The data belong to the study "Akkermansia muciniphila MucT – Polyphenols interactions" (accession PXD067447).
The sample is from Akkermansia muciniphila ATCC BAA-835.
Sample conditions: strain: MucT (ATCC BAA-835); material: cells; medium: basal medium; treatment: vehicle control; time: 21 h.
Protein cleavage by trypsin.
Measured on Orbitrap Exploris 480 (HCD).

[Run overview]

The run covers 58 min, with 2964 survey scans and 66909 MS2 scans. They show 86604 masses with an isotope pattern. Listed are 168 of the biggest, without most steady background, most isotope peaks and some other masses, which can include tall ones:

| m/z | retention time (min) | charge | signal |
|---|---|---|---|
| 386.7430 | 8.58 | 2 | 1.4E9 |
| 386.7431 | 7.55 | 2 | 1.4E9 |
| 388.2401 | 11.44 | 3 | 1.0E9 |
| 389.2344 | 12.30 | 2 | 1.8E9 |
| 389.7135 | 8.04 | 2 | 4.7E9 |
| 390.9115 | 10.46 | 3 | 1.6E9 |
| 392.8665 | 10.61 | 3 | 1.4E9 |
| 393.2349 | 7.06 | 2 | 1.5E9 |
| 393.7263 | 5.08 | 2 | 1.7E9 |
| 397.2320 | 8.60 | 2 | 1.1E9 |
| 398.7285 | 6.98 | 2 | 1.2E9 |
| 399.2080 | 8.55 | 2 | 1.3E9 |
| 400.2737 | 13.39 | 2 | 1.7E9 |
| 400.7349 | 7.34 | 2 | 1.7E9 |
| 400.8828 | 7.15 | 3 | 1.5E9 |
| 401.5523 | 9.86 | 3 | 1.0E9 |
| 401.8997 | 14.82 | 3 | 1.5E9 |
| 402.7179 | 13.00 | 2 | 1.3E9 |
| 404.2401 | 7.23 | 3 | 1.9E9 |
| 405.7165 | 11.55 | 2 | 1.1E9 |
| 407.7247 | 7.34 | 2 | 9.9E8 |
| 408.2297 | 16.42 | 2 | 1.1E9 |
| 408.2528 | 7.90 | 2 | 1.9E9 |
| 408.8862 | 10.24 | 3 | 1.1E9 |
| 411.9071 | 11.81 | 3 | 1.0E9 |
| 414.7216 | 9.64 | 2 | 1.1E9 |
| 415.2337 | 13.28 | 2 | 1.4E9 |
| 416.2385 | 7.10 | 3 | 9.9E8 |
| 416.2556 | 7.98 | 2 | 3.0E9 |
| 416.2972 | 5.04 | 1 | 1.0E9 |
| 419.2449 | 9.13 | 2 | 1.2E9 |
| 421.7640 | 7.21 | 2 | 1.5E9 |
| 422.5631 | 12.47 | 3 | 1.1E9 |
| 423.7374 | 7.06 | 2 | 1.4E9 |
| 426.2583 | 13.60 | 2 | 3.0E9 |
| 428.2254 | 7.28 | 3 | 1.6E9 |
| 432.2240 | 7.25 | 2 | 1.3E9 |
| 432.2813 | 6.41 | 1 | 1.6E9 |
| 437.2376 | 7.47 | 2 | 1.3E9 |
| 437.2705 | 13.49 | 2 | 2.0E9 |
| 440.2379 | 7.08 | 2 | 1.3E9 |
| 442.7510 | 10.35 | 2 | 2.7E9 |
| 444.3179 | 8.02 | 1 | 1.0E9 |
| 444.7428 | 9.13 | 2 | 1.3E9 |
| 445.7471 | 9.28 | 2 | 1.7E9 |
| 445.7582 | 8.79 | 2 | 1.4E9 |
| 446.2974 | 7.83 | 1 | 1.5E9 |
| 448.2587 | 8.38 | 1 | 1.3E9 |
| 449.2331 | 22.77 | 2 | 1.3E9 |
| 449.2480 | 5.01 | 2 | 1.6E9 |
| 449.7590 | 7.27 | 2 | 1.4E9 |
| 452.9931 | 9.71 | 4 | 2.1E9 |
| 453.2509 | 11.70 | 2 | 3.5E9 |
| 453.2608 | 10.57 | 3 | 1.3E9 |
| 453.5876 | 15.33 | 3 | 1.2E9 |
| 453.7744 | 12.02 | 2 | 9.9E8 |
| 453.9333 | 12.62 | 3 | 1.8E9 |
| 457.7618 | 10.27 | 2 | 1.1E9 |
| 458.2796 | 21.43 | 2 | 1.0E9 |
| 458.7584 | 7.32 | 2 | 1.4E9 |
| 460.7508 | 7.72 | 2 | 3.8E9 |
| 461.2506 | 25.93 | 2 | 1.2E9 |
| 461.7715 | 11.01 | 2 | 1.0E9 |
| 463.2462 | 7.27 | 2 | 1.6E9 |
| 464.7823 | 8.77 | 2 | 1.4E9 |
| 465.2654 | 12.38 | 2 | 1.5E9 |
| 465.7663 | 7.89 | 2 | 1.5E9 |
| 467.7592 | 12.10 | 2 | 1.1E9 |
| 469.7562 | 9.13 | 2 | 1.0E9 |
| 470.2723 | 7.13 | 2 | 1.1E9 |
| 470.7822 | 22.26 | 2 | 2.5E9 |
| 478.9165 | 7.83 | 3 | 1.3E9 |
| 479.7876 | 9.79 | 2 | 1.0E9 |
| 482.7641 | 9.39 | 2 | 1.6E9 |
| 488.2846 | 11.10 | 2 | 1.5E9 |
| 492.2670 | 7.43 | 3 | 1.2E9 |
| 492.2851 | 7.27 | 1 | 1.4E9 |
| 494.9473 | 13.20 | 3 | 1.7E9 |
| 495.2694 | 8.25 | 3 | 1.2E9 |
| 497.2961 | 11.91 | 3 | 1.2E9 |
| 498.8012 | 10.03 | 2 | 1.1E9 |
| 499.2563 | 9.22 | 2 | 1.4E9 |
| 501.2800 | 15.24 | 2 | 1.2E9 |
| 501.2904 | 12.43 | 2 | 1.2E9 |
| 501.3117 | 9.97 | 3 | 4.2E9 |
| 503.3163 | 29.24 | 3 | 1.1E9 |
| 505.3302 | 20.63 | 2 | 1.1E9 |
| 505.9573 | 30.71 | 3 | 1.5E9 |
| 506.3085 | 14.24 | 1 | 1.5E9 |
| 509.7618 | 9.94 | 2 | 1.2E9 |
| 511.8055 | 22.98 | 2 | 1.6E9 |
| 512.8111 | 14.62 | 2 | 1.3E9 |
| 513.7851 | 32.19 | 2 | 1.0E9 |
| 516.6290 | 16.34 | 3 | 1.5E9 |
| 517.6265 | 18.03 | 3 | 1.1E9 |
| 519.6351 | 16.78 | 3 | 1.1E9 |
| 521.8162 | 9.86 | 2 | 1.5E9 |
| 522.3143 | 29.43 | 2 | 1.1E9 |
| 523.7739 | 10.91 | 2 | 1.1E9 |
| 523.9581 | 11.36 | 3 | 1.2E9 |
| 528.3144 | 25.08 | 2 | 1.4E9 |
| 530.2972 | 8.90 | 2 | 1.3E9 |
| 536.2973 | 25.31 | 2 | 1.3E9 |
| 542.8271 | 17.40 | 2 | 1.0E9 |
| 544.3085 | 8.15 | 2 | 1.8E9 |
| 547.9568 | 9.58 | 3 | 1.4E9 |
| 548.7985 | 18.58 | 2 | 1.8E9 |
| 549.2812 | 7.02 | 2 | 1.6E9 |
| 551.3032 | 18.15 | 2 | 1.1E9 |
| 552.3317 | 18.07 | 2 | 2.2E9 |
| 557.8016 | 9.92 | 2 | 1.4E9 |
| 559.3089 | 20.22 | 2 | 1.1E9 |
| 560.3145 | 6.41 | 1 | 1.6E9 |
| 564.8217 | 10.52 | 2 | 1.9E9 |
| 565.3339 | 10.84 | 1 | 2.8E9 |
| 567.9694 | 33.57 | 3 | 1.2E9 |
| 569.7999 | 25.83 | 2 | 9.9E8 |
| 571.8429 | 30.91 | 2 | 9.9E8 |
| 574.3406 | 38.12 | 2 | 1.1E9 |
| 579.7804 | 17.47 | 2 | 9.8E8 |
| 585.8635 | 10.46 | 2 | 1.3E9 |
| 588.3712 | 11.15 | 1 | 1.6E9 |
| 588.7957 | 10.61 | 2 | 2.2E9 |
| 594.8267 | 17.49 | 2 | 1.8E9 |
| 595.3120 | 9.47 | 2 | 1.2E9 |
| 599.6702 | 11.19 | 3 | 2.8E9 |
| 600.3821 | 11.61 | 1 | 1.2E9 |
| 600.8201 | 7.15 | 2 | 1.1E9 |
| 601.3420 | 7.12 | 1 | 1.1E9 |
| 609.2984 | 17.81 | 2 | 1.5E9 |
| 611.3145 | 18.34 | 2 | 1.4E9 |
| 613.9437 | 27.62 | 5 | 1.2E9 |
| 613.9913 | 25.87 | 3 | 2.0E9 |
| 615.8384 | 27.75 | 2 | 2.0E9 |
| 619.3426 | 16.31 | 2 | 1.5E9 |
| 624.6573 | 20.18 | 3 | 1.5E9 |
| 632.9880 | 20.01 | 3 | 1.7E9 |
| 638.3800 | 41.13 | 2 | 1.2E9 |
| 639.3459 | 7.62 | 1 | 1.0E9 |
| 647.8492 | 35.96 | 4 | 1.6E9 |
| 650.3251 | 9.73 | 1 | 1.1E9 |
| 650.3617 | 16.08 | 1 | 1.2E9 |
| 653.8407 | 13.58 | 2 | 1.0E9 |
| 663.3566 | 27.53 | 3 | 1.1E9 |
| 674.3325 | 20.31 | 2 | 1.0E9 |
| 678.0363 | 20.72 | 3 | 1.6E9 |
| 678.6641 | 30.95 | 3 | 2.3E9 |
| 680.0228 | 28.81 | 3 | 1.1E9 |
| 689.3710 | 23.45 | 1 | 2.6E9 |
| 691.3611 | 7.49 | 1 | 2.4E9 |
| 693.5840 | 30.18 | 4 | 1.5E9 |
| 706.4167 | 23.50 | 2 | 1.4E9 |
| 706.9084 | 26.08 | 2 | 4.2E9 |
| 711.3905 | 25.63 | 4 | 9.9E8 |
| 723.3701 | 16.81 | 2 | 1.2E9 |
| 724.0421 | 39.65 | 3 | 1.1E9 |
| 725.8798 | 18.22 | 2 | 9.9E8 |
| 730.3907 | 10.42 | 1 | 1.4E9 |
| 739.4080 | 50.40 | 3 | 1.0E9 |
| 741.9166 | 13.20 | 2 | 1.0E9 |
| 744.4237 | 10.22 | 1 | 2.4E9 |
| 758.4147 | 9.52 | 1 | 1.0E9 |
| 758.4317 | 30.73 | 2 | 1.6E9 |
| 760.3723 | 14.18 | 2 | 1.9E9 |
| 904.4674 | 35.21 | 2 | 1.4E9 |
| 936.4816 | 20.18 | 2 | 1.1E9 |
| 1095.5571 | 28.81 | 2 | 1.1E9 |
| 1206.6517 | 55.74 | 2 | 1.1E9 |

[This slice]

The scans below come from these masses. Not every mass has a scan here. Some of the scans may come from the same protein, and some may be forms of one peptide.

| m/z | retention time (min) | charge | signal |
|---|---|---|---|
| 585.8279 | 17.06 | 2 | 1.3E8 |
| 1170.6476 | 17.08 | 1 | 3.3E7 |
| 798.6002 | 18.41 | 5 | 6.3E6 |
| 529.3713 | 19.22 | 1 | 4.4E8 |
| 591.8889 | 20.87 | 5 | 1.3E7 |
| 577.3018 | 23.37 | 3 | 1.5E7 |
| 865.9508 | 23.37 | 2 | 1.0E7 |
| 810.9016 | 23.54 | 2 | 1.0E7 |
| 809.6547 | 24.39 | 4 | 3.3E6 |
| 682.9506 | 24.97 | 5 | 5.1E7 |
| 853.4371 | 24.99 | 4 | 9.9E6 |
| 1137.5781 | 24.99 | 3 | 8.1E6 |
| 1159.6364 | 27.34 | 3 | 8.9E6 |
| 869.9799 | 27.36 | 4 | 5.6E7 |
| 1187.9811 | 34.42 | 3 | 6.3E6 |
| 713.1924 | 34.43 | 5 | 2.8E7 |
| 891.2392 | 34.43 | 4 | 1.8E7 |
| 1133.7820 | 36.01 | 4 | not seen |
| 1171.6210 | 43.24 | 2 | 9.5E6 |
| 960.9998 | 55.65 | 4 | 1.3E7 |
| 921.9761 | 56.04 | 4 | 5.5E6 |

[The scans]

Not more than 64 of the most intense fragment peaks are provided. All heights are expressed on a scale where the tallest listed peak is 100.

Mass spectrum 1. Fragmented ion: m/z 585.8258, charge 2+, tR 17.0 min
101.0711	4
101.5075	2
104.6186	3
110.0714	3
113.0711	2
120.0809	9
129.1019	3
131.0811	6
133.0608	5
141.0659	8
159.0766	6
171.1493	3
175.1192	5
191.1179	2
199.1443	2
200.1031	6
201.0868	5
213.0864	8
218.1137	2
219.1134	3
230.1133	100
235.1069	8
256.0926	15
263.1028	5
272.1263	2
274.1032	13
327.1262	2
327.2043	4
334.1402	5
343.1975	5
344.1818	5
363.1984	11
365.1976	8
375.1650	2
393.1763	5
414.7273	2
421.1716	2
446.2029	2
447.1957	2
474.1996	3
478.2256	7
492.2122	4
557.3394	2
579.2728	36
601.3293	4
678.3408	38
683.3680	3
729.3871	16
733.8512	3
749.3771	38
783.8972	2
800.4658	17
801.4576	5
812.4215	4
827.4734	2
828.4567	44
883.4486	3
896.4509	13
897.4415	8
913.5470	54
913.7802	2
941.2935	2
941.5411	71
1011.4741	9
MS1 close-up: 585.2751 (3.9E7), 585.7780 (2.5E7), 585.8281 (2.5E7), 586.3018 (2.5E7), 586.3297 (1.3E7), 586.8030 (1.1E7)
Best hit: LRTTEQVIPN
Confidence in the match: very strong, 99%
Close rivals: n/a
Source protein: Prepilin-type N-terminal cleavage/methylation domain-containing protein (Amuc_1523, B2ULF7)
What each peak is: {"y1+": 133.0608, "y2+": 230.1133, "y3+": 343.1975, "b5+": 601.3293, "b6+": 729.3871, "b6++": 365.1976, "b7+": 828.4567, "b7++": 414.7273, "b8+": 941.5411, "y2-NH3+": 213.0864, "y8-H2O+": 883.4486, "a7+": 800.4658, "a8+": 913.5470, "imm. Q": 101.0711}
Probable second peptide in the scan: GTDFAVTDTSR (2+), giving b2+ 159.0766, y1+ 175.1192, b3+ 274.1032, y3+ 363.1984, b4+ 421.1716, y4+ 478.2256, b5+ 492.2122, y5+ 579.2728, y6+ 678.3408, y7+ 749.3771, y8+ 896.4509, y9+ 1011.4741

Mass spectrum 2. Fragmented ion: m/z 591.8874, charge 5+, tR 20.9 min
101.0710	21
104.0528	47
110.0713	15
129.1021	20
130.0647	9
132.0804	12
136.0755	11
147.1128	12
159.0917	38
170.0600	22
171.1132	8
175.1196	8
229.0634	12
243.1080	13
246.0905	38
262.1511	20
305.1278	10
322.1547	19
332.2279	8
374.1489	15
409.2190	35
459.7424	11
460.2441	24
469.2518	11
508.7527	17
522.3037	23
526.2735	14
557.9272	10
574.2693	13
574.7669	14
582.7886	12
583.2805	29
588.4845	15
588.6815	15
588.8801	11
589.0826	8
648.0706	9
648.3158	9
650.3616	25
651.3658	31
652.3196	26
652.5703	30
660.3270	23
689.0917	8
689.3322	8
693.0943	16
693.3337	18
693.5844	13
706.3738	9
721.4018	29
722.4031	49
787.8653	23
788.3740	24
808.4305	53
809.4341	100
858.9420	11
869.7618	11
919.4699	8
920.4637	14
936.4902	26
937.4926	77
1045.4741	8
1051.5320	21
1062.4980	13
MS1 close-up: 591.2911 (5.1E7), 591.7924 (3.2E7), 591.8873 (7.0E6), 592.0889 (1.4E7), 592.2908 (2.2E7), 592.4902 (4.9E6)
Best hit: WYGGMAHELGHGLNLPHNHQTASDGKK
Confidence in the match: weak, 60%
Close rivals: something else (weak, 40%)
Source protein: Peptidase M43 pregnancy-associated plasma-A domain-containing protein (Amuc_1119, B2UR60), if the peptide is right
What each peak is: {"y1+": 147.1128, "y3+": 332.2279, "y7+": 706.3738, "y12++": 660.3270, "y16++": 858.9420, "y1-H2O+": 129.1021, "a2+": 322.1547, "precursor-NH3^5": 588.4845, "imm. Q": 101.0710, "imm. M": 104.0528, "imm. H": 110.0713, "imm. Y": 136.0755, "imm. W": 159.0917, "precursor-NH3^5 13C": 588.6815, "precursor-NH3^5 13C2": 588.8801, "precursor-NH3^5 13C3": 589.0826}
Probable second peptide in the scan: MNQSAQLFSR (2+), giving y1+ 175.1196, b2+ 246.0905, y2+ 262.1511, b3+ 374.1489, y3+ 409.2190, y4+ 522.3037, y5+ 650.3616, y6+ 721.4018, y7+ 808.4305, y8+ 936.4902

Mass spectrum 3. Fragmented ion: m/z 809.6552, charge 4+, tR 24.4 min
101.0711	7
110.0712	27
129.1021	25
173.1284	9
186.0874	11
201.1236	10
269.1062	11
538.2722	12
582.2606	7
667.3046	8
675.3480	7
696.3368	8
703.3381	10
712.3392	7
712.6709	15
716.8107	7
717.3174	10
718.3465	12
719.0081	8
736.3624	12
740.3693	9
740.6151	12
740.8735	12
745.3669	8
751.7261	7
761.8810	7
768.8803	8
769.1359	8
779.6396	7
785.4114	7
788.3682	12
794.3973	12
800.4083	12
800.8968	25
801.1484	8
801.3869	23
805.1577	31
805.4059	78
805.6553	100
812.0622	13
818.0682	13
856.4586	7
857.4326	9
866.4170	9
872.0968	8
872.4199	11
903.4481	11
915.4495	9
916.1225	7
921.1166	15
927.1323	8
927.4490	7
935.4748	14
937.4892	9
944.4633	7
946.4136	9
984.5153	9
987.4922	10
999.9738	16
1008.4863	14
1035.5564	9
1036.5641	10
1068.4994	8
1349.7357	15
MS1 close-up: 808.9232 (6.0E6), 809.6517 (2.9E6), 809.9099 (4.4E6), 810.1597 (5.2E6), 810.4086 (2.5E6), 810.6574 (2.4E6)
Best hit: QSQGKHEQAHRQQITEEHVQAYFKSLAG
Confidence in the match: strong, 90%
Close rivals: n/a
Source protein: Uncharacterized phage-associated protein-like protein (Amuc_2017, B2UP56)
What each peak is: {"y7+": 785.4114, "y8+": 856.4586, "y9+": 984.5153, "y12++": 675.3480, "y22+++": 857.4326, "b17++": 1008.4863, "b18+++": 718.3465, "b22+++": 872.0968, "b23+++": 921.1166, "b17-NH3++": 999.9738, "b18-NH3++": 1068.4994, "a1+": 101.0711, "precursor-H2O++++": 805.1577, "precursor-NH3++++": 805.4059, "imm. H": 110.0712, "precursor-NH3++++ 13C": 805.6553}

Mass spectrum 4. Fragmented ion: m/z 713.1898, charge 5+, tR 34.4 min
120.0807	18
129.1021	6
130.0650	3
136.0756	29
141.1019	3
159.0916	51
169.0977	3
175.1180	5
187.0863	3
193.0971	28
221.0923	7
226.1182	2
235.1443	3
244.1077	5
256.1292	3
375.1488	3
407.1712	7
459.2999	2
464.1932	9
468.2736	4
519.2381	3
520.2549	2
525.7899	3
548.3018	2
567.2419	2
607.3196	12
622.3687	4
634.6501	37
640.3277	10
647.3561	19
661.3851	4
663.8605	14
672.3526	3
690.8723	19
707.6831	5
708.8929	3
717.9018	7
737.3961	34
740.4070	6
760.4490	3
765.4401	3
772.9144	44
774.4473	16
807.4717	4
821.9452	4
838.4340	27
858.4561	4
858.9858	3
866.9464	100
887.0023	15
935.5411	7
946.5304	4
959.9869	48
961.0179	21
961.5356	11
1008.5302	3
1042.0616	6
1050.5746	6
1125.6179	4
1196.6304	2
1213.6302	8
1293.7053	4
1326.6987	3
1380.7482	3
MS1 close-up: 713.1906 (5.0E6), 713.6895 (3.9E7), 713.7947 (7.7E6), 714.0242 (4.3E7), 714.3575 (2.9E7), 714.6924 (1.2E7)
Best hit: TGKWHLVNRLQTLPAGFYVSPAYSTLLEGSKK
Confidence in the match: strong, 90%
Close rivals: n/a
Source protein: Prepilin-type N-terminal cleavage/methylation domain-containing protein (Amuc_1523, B2ULF7)
What each peak is: {"y5+": 548.3018, "y6+": 661.3851, "y10+": 1125.6179, "y11+": 1196.6304, "y12+": 1293.7053, "y12++": 647.3561, "y13+": 1380.7482, "y13++": 690.8723, "y14++": 740.4070, "y15++": 821.9452, "y19+++": 672.3526, "b12++": 717.9018, "b13++": 774.4473, "b16++": 887.0023, "b18++": 1042.0616, "y1-H2O+": 129.1021, "b12-H2O++": 708.8929, "b13-H2O++": 765.4401, "internal PAG": 226.1182, "internal SPA": 256.1292, "imm. F": 120.0807, "imm. Y": 136.0756, "imm. W": 159.0916}
Probable second peptide in the scan: GYWGMAFLYDQGKYGVKR (3+), giving y1+ 175.1180, b2+ 221.0923, b3+ 407.1712, b4+ 464.1932, y5+ 622.3687, y8+ 935.5411, y9+ 1050.5746, y10+ 1213.6302

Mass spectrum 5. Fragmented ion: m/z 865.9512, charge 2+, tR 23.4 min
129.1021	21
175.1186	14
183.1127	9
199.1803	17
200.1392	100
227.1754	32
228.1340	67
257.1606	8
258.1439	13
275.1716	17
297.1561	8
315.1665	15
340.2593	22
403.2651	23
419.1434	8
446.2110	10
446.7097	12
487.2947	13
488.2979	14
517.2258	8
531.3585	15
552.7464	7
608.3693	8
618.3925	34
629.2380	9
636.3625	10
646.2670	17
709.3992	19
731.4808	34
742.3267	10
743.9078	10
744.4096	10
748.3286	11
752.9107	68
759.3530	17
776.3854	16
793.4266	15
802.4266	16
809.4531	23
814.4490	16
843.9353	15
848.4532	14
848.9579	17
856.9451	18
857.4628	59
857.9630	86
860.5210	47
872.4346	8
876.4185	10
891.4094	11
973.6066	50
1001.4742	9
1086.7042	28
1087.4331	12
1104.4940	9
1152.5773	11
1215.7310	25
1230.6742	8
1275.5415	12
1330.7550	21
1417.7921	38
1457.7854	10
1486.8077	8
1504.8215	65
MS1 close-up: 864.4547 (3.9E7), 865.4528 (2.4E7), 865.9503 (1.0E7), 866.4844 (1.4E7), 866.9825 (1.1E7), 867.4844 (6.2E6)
Best hit: LIIVSTPDDEARNMR isolated at M+1
Confidence in the match: moderate, 75%
Close rivals: something else (very weak, 25%)
Source protein: Prepilin-type N-terminal cleavage/methylation domain-containing protein (Amuc_1523, B2ULF7), if the peptide is right
What each peak is: {"y1+": 175.1186, "y6+": 776.3854, "y7+": 891.4094, "y7++": 446.2110, "b2+": 227.1754, "b3+": 340.2593, "y6-NH3+": 759.3530, "a2+": 199.1803, "y7++ 13C": 446.7097}

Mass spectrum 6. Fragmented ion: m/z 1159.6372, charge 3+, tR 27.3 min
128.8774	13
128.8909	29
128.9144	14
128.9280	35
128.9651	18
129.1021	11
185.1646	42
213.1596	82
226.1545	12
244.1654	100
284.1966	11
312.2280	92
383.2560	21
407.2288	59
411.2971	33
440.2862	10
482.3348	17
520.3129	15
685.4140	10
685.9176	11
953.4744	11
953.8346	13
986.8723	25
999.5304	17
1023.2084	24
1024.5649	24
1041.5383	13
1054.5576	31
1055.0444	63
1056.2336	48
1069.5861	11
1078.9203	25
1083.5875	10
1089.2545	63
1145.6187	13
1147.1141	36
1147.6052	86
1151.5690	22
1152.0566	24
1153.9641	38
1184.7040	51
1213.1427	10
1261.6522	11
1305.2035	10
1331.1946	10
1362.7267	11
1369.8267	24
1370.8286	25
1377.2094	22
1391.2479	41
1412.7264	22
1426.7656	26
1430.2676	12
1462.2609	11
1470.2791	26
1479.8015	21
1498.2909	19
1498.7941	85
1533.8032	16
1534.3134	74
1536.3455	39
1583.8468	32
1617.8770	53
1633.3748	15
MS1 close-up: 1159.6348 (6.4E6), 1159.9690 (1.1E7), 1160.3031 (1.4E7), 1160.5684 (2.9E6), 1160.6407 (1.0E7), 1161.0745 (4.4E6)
Best hit: LVVVAGSAGNGKEERPTPMVDGKPGLAGGIVIYPK
Confidence in the match: strong, 90%
Close rivals: n/a
Source protein: Prepilin-type N-terminal cleavage/methylation domain-containing protein (Amuc_1523, B2ULF7)
What each peak is: {"y2+": 244.1654, "y3+": 407.2288, "y4+": 520.3129, "y12+": 1184.7040, "y14+": 1369.8267, "y14++": 685.4140, "y25++": 1305.2035, "y30++": 1498.2909, "y31++": 1533.8032, "b2+": 213.1596, "b3+": 312.2280, "b4+": 411.2971, "b5+": 482.3348, "y1-H2O+": 129.1021, "y2-H2O+": 226.1545, "b31-H2O++": 1470.2791, "a2+": 185.1646, "precursor-NH3+++": 1153.9641, "y14++ 13C": 685.9176, "y14+ 13C": 1370.8286}

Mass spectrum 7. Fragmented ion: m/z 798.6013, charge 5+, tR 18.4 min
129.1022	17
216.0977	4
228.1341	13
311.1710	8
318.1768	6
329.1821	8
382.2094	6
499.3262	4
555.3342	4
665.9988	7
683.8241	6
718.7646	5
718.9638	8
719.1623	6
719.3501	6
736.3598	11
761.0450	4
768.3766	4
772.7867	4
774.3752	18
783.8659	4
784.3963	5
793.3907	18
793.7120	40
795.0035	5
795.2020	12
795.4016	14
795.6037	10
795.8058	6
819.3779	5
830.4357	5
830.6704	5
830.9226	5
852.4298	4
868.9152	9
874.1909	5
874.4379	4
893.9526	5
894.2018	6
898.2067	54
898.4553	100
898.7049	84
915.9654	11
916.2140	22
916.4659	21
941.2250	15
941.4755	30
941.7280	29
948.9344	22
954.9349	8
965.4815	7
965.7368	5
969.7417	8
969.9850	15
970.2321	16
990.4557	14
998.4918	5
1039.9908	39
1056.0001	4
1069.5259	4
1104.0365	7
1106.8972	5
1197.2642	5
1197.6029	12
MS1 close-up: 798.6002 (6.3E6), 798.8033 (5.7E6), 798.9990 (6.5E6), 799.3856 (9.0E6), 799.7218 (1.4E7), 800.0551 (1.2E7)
Best hit: INTAPSSPWKQSQGKHEQAHRQQITEEHVQAYFK
Confidence in the match: weak, 60%
Close rivals: something else (weak, 40%)
Source protein: Uncharacterized phage-associated protein-like protein (Amuc_2017, B2UP56), if the peptide is right
What each peak is: {"y19+++": 793.7120, "y27+++": 1106.8972, "y30+++": 1197.2642, "b2+": 228.1341, "b3+": 329.1821, "b8+": 768.3766, "b16++": 874.4379, "y1-H2O+": 129.1022, "b3-H2O+": 311.1710, "b4-H2O+": 382.2094, "precursor-H2O^5": 795.0035, "precursor-NH3^5": 795.2020, "precursor-NH3^5 13C": 795.4016, "precursor-NH3^5 13C2": 795.6037, "precursor-NH3^5 13C3": 795.8058, "y30+++ 13C": 1197.6029}

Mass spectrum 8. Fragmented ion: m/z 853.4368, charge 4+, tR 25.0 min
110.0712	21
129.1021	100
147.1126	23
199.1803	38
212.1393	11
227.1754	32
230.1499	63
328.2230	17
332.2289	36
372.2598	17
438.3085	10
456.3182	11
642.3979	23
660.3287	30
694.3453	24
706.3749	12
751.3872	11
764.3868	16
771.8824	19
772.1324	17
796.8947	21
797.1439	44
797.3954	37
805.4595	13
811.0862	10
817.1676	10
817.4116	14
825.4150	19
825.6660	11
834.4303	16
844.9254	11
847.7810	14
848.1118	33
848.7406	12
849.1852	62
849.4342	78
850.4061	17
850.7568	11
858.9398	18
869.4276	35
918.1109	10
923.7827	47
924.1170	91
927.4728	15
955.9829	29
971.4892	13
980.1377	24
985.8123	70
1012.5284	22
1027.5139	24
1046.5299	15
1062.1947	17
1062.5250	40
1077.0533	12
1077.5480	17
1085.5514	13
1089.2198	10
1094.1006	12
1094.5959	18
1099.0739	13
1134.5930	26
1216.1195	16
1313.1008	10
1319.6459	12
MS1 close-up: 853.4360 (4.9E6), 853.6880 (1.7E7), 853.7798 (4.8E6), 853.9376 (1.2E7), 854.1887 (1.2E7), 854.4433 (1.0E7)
Best hit: LLTKWYGGMAHELGHGLNLPHNHQTASDGKK
Confidence in the match: very strong, 99%
Close rivals: n/a
Source protein: Peptidase M43 pregnancy-associated plasma-A domain-containing protein (Amuc_1119, B2UR60)
What each peak is: {"y1+": 147.1126, "y3+": 332.2289, "y7+": 706.3749, "y8+": 834.4303, "y9+": 971.4892, "y12+": 1319.6459, "y12++": 660.3287, "y16++": 858.9398, "y17++": 927.4728, "y18++": 955.9829, "y19++": 1012.5284, "y20++": 1077.0533, "y25+++": 869.4276, "y26+++": 923.7827, "y27+++": 985.8123, "y29+++": 1062.1947, "y29++++": 796.8947, "b2+": 227.1754, "b3+": 328.2230, "b4+": 456.3182, "b5+": 642.3979, "b6+": 805.4595, "b12++": 694.3453, "y1-H2O+": 129.1021, "y8-NH3+": 817.4116, "b4-H2O+": 438.3085, "a2+": 199.1803, "precursor-NH3++++": 849.1852, "internal TK-H2O": 212.1393, "internal TK": 230.1499, "imm. H": 110.0712, "y29++++ 13C": 797.1439, "y29++++ 13C2": 797.3954, "precursor-NH3++++ 13C": 849.4342, "y26+++ 13C": 924.1170, "y29+++ 13C": 1062.5250, "y20++ 13C": 1077.5480}

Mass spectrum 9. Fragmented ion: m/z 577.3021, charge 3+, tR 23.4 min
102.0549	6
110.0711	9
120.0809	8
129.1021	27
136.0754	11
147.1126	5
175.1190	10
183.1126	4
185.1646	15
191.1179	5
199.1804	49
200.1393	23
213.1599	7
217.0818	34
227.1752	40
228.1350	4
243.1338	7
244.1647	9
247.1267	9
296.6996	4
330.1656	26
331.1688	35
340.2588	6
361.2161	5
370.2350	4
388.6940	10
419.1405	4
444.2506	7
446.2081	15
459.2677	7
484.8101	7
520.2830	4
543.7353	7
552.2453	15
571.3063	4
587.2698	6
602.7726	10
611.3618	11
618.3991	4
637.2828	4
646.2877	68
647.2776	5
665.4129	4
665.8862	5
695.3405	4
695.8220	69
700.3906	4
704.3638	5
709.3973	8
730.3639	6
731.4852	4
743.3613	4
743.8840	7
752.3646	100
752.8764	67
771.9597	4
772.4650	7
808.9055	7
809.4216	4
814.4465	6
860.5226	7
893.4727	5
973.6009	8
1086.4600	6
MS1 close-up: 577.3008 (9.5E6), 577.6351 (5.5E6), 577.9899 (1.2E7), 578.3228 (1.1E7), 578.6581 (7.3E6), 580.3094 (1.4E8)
Best hit: LIIVSTPDDEARNMR
Confidence in the match: very strong, 99%
Close rivals: n/a
Source protein: Prepilin-type N-terminal cleavage/methylation domain-containing protein (Amuc_1523, B2ULF7)
What each peak is: {"y1+": 175.1190, "y6++": 388.6940, "y7++": 446.2081, "y9++": 552.2453, "y10++": 602.7726, "y11++": 646.2877, "y12++": 695.8220, "y13++": 752.3646, "y14++": 808.9055, "b2+": 227.1752, "b3+": 340.2588, "y9-NH3+": 1086.4600, "y9-NH3++": 543.7353, "y11-H2O++": 637.2828, "y13-H2O++": 743.3613, "b13-NH3++": 704.3638, "a2+": 199.1804, "internal IV-CO": 185.1646, "internal IV": 213.1599, "imm. E": 102.0549}

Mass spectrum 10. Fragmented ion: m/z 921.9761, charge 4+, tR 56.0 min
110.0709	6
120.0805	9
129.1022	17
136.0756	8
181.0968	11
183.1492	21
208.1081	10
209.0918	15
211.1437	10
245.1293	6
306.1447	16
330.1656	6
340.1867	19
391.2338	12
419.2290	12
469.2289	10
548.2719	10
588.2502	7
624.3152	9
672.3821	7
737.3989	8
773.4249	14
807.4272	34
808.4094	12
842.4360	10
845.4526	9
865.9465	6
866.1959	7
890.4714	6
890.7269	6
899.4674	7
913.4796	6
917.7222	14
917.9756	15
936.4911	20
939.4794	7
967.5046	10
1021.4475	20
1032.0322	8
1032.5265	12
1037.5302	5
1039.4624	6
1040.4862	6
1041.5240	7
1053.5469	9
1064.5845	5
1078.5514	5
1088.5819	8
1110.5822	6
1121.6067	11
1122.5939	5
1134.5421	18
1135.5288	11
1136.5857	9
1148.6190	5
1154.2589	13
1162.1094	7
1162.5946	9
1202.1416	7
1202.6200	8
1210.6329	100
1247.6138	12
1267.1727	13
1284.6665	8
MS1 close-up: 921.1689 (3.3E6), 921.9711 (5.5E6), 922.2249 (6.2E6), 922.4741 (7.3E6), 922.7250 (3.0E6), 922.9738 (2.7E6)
Best hit: QPPLEEETDIIPFLEHIWNVYGKYTAQQLGR
Confidence in the match: strong, 90%
Close rivals: n/a
Source protein: Uncharacterized phage-associated protein-like protein (Amuc_2017, B2UP56)
What each peak is: {"y6+": 672.3821, "y7+": 773.4249, "y8+": 936.4911, "y9+": 1064.5845, "y10+": 1121.6067, "y11+": 1284.6665, "y14++": 842.4360, "y16++": 967.5046, "y17++": 1032.0322, "y18++": 1088.5819, "y19++": 1162.1094, "y20++": 1210.6329, "y20+++": 807.4272, "y21++": 1267.1727, "b9+": 1039.4624, "y15-NH3++": 890.4714, "b2-H2O+": 208.1081, "b2-NH3+": 209.0918, "b3-NH3+": 306.1447, "b4-NH3+": 419.2290, "b5-NH3+": 548.2719, "b9-H2O+": 1021.4475, "b10-H2O+": 1134.5421, "b10-NH3+": 1135.5288, "b11-H2O+": 1247.6138, "precursor-NH3++++": 917.7222, "internal PL-CO": 183.1492, "internal PL": 211.1437, "internal PF": 245.1293, "internal TDI": 330.1656, "internal PLE": 340.1867, "internal PLEE": 469.2289, "internal PFLEH": 624.3152, "internal PFLEHI": 737.3989, "imm. H": 110.0709, "imm. F": 120.0805, "imm. Y": 136.0756, "precursor-NH3++++ 13C": 917.9756, "y17++ 13C": 1032.5265}

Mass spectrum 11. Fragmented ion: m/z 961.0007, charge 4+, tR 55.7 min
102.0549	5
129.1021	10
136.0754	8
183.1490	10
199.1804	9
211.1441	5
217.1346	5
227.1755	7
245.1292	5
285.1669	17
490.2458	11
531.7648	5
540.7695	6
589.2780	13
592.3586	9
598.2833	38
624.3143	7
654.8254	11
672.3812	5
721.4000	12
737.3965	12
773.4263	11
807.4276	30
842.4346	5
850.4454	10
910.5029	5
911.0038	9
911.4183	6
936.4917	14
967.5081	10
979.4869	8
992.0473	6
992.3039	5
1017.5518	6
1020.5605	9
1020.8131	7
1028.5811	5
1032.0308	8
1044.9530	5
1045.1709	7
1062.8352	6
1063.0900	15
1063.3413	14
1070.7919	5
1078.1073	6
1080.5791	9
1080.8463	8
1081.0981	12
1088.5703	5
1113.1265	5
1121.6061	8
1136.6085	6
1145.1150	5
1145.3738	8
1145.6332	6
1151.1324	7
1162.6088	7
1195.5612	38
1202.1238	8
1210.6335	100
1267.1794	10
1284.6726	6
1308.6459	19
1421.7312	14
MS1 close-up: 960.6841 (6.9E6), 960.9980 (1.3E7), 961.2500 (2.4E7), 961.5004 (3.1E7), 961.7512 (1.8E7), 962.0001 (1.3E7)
Against scan 10, the neutral mass is about 156.10 Da heavier. Recurring here: scan 10's y11+, y14++, y16++, y17++, y18++, y20++, y20+++ and y21++. Moved by the same mass: that scan's b9+ to 1195.5612 (b10+ here).
Best hit: RQPPLEEETDIIPFLEHIWNVYGKYTAQQLGR
Confidence in the match: very strong, 99%
Close rivals: n/a
Source protein: Uncharacterized phage-associated protein-like protein (Amuc_2017, B2UP56)
What each peak is: {"y6+": 672.3812, "y7+": 773.4263, "y8+": 936.4917, "y10+": 1121.6061, "y11+": 1284.6726, "y14++": 842.4346, "y16++": 967.5081, "y17++": 1032.0308, "y18++": 1088.5703, "y20++": 1210.6335, "y20+++": 807.4276, "y21++": 1267.1794, "b2+": 285.1669, "b5+": 592.3586, "b6+": 721.4000, "b7+": 850.4454, "b8+": 979.4869, "b8++": 490.2458, "b9++": 540.7695, "b10+": 1195.5612, "b10++": 598.2833, "b11+": 1308.6459, "b11++": 654.8254, "b12+": 1421.7312, "y20-NH3++": 1202.1238, "b9-H2O++": 531.7648, "b10-H2O++": 589.2780, "internal PL-CO": 183.1490, "internal II-CO": 199.1804, "internal PL": 211.1441, "internal PF-CO": 217.1346, "internal II": 227.1755, "internal PF": 245.1292, "internal PFLEH": 624.3143, "internal PFLEHI": 737.3965, "imm. E": 102.0549, "imm. Y": 136.0754}

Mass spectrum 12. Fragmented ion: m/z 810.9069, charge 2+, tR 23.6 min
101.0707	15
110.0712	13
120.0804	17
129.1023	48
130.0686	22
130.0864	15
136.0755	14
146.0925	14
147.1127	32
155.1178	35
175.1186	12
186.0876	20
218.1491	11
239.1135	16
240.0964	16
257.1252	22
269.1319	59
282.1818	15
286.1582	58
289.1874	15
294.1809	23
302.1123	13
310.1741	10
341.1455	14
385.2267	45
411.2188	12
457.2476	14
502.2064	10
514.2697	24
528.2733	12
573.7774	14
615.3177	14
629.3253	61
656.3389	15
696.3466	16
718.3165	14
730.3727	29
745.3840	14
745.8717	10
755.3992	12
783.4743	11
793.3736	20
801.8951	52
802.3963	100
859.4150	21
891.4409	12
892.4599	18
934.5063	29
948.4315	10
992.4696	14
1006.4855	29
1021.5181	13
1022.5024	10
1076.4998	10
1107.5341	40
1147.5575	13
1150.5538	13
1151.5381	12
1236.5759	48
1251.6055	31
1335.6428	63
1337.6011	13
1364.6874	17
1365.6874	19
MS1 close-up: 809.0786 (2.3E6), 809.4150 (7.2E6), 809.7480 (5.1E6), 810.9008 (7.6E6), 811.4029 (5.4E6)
Best hit: QQITEEHVQAYFK
Confidence in the match: very strong, 99%
Close rivals: n/a
Source protein: Uncharacterized phage-associated protein-like protein (Amuc_2017, B2UP56)
What each peak is: {"y1+": 147.1127, "y2+": 294.1809, "y3+": 457.2476, "y4+": 528.2733, "y5+": 656.3389, "y6+": 755.3992, "y7+": 892.4599, "y8+": 1021.5181, "y9+": 1150.5538, "y10+": 1251.6055, "y11+": 1364.6874, "b2+": 257.1252, "y1-H2O+": 129.1023, "y1-NH3+": 130.0864, "b2-H2O+": 239.1135, "b2-NH3+": 240.0964, "b8-NH3+": 948.4315, "b9-NH3+": 1076.4998, "b10-NH3+": 1147.5575, "b10-H2O++": 573.7774, "a1+": 101.0707, "precursor-H2O++": 801.8951, "precursor-NH3++": 802.3963, "imm. H": 110.0712, "imm. F": 120.0804, "imm. Y": 136.0755, "y11+ 13C": 1365.6874}

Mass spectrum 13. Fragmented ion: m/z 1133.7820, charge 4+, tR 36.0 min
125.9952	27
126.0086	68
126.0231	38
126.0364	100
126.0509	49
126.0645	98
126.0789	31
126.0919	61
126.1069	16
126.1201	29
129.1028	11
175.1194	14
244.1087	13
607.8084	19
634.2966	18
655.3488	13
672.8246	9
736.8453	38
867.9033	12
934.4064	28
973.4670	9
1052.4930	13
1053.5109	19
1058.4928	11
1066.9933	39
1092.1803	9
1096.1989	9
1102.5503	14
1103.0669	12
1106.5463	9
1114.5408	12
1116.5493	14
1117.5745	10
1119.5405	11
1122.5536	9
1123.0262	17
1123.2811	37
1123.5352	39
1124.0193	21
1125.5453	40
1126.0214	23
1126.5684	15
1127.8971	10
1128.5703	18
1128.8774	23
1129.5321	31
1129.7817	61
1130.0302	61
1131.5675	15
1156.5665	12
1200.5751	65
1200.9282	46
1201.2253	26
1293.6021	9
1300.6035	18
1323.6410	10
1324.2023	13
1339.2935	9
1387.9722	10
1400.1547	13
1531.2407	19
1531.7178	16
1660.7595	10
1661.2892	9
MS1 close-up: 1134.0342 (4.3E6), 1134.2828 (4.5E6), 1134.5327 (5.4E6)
Best hit: GFASRDGQDTVNLPGNRMTDIYFIEFDEEGRMSQPNAPTR
Confidence in the match: weak, 60%
Close rivals: something else (weak, 40%)
Source protein: Prepilin-type N-terminal cleavage/methylation domain-containing protein (Amuc_1523, B2ULF7), if the peptide is right
What each peak is: {"y1+": 175.1194, "y6+": 655.3488, "y11++": 607.8084, "y13++": 736.8453, "y15++": 867.9033, "y20++": 1200.5751, "b6+": 634.2966, "b9+": 934.4064, "b20++": 1066.9933, "b21++": 1123.5352, "b13-NH3++": 672.8246, "b20-NH3++": 1058.4928, "b21-H2O++": 1114.5408, "precursor-NH3++++": 1129.5321, "precursor-NH3++++ 13C": 1129.7817, "precursor-NH3++++ 13C2": 1130.0302}

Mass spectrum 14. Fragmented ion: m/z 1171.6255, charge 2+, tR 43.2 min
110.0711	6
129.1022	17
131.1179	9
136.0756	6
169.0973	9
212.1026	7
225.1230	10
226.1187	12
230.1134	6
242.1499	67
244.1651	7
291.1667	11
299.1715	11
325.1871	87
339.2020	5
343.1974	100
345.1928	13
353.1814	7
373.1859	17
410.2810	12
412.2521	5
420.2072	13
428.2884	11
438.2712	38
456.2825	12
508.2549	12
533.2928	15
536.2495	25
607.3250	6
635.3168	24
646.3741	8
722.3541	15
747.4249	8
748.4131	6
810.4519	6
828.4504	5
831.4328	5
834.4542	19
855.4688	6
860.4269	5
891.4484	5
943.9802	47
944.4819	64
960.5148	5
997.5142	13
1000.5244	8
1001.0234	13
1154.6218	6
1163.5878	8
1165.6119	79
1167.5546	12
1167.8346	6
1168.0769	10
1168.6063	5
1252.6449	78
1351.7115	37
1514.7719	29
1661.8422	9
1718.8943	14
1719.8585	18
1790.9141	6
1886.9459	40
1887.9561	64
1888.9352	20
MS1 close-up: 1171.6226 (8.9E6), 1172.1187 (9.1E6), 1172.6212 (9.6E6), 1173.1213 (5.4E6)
Best hit: LQTLPAGFYVSPAYSTLLEGSK
Confidence in the match: strong, 90%
Close rivals: n/a
Source protein: Prepilin-type N-terminal cleavage/methylation domain-containing protein (Amuc_1523, B2ULF7)
What each peak is: {"y3+": 291.1667, "y4+": 420.2072, "y5+": 533.2928, "y6+": 646.3741, "y7+": 747.4249, "y8+": 834.4542, "y9+": 997.5142, "y11+": 1165.6119, "y12+": 1252.6449, "y13+": 1351.7115, "y14+": 1514.7719, "y15+": 1661.8422, "y15++": 831.4328, "y18+": 1886.9459, "y18++": 943.9802, "y19++": 1000.5244, "b2+": 242.1499, "b3+": 343.1974, "b4+": 456.2825, "y1-H2O+": 129.1022, "b2-NH3+": 225.1230, "b3-H2O+": 325.1871, "b4-H2O+": 438.2712, "b8-H2O+": 810.4519, "a4+": 428.2884, "internal PA": 169.0973, "internal QT-H2O": 212.1026, "internal PAG": 226.1187, "internal QT": 230.1134, "internal LPAG": 339.2020, "internal PAGF": 373.1859, "internal PAGFY": 536.2495, "internal PAGFYV": 635.3168, "imm. Y": 136.0756, "y18++ 13C": 944.4819, "y19++ 13C": 1001.0234, "y18+ 13C": 1887.9561}

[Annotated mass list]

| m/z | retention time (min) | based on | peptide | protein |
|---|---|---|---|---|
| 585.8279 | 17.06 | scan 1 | LRTTEQVIPN | Prepilin-type N-terminal cleavage/methylation domain-containing protein (B2ULF7) |
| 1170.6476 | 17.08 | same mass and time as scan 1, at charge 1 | LRTTEQVIPN | Prepilin-type N-terminal cleavage/methylation domain-containing protein (B2ULF7) |
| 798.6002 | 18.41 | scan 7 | INTAPSSPWKQSQGKHEQAHRQQITEEHVQAYFK (uncertain) | Uncharacterized phage-associated protein-like protein (B2UP56), if the peptide is right |
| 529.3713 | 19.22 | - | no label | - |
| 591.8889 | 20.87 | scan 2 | WYGGMAHELGHGLNLPHNHQTASDGKK (uncertain) | Peptidase M43 pregnancy-associated plasma-A domain-containing protein (B2UR60), if the peptide is right |
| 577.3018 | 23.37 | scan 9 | LIIVSTPDDEARNMR | Prepilin-type N-terminal cleavage/methylation domain-containing protein (B2ULF7) |
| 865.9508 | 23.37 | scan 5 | LIIVSTPDDEARNMR isolated at M+1 (uncertain) | Prepilin-type N-terminal cleavage/methylation domain-containing protein (B2ULF7), if the peptide is right |
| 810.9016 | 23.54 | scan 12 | QQITEEHVQAYFK | Uncharacterized phage-associated protein-like protein (B2UP56) |
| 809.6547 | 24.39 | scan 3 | QSQGKHEQAHRQQITEEHVQAYFKSLAG | Uncharacterized phage-associated protein-like protein (B2UP56) |
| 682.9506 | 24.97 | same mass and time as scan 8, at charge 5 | LLTKWYGGMAHELGHGLNLPHNHQTASDGKK | Peptidase M43 pregnancy-associated plasma-A domain-containing protein (B2UR60) |
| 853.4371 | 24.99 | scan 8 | LLTKWYGGMAHELGHGLNLPHNHQTASDGKK | Peptidase M43 pregnancy-associated plasma-A domain-containing protein (B2UR60) |
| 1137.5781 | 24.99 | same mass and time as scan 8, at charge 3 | LLTKWYGGMAHELGHGLNLPHNHQTASDGKK | Peptidase M43 pregnancy-associated plasma-A domain-containing protein (B2UR60) |
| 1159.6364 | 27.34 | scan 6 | LVVVAGSAGNGKEERPTPMVDGKPGLAGGIVIYPK | Prepilin-type N-terminal cleavage/methylation domain-containing protein (B2ULF7) |
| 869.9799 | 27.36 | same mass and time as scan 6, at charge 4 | LVVVAGSAGNGKEERPTPMVDGKPGLAGGIVIYPK | Prepilin-type N-terminal cleavage/methylation domain-containing protein (B2ULF7) |
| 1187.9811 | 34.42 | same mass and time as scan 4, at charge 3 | TGKWHLVNRLQTLPAGFYVSPAYSTLLEGSKK | Prepilin-type N-terminal cleavage/methylation domain-containing protein (B2ULF7) |
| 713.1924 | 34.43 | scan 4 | TGKWHLVNRLQTLPAGFYVSPAYSTLLEGSKK | Prepilin-type N-terminal cleavage/methylation domain-containing protein (B2ULF7) |
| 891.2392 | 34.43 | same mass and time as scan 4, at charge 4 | TGKWHLVNRLQTLPAGFYVSPAYSTLLEGSKK | Prepilin-type N-terminal cleavage/methylation domain-containing protein (B2ULF7) |
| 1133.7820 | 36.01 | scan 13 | GFASRDGQDTVNLPGNRMTDIYFIEFDEEGRMSQPNAPTR (uncertain) | Prepilin-type N-terminal cleavage/methylation domain-containing protein (B2ULF7), if the peptide is right |
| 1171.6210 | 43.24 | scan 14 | LQTLPAGFYVSPAYSTLLEGSK | Prepilin-type N-terminal cleavage/methylation domain-containing protein (B2ULF7) |
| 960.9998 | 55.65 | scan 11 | RQPPLEEETDIIPFLEHIWNVYGKYTAQQLGR | Uncharacterized phage-associated protein-like protein (B2UP56) |
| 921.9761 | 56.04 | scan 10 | QPPLEEETDIIPFLEHIWNVYGKYTAQQLGR | Uncharacterized phage-associated protein-like protein (B2UP56) |

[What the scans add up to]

- Scans 1, 4, 6, 9 and 14: 5 peptides of Prepilin-type N-terminal cleavage/methylation domain-containing protein (Amuc_1523, B2ULF7). These scans cover residues 93-107, 118-149, 199-233 and 239-248 of its 248 residues. Scans 5 and 13 may belong here too.
- Scans 3, 10, 11 and 12: 4 peptides of Uncharacterized phage-associated protein-like protein (Amuc_2017, B2UP56). These scans cover residues 92-123 and 134-161 of its 161 residues. Scan 7 may belong here too.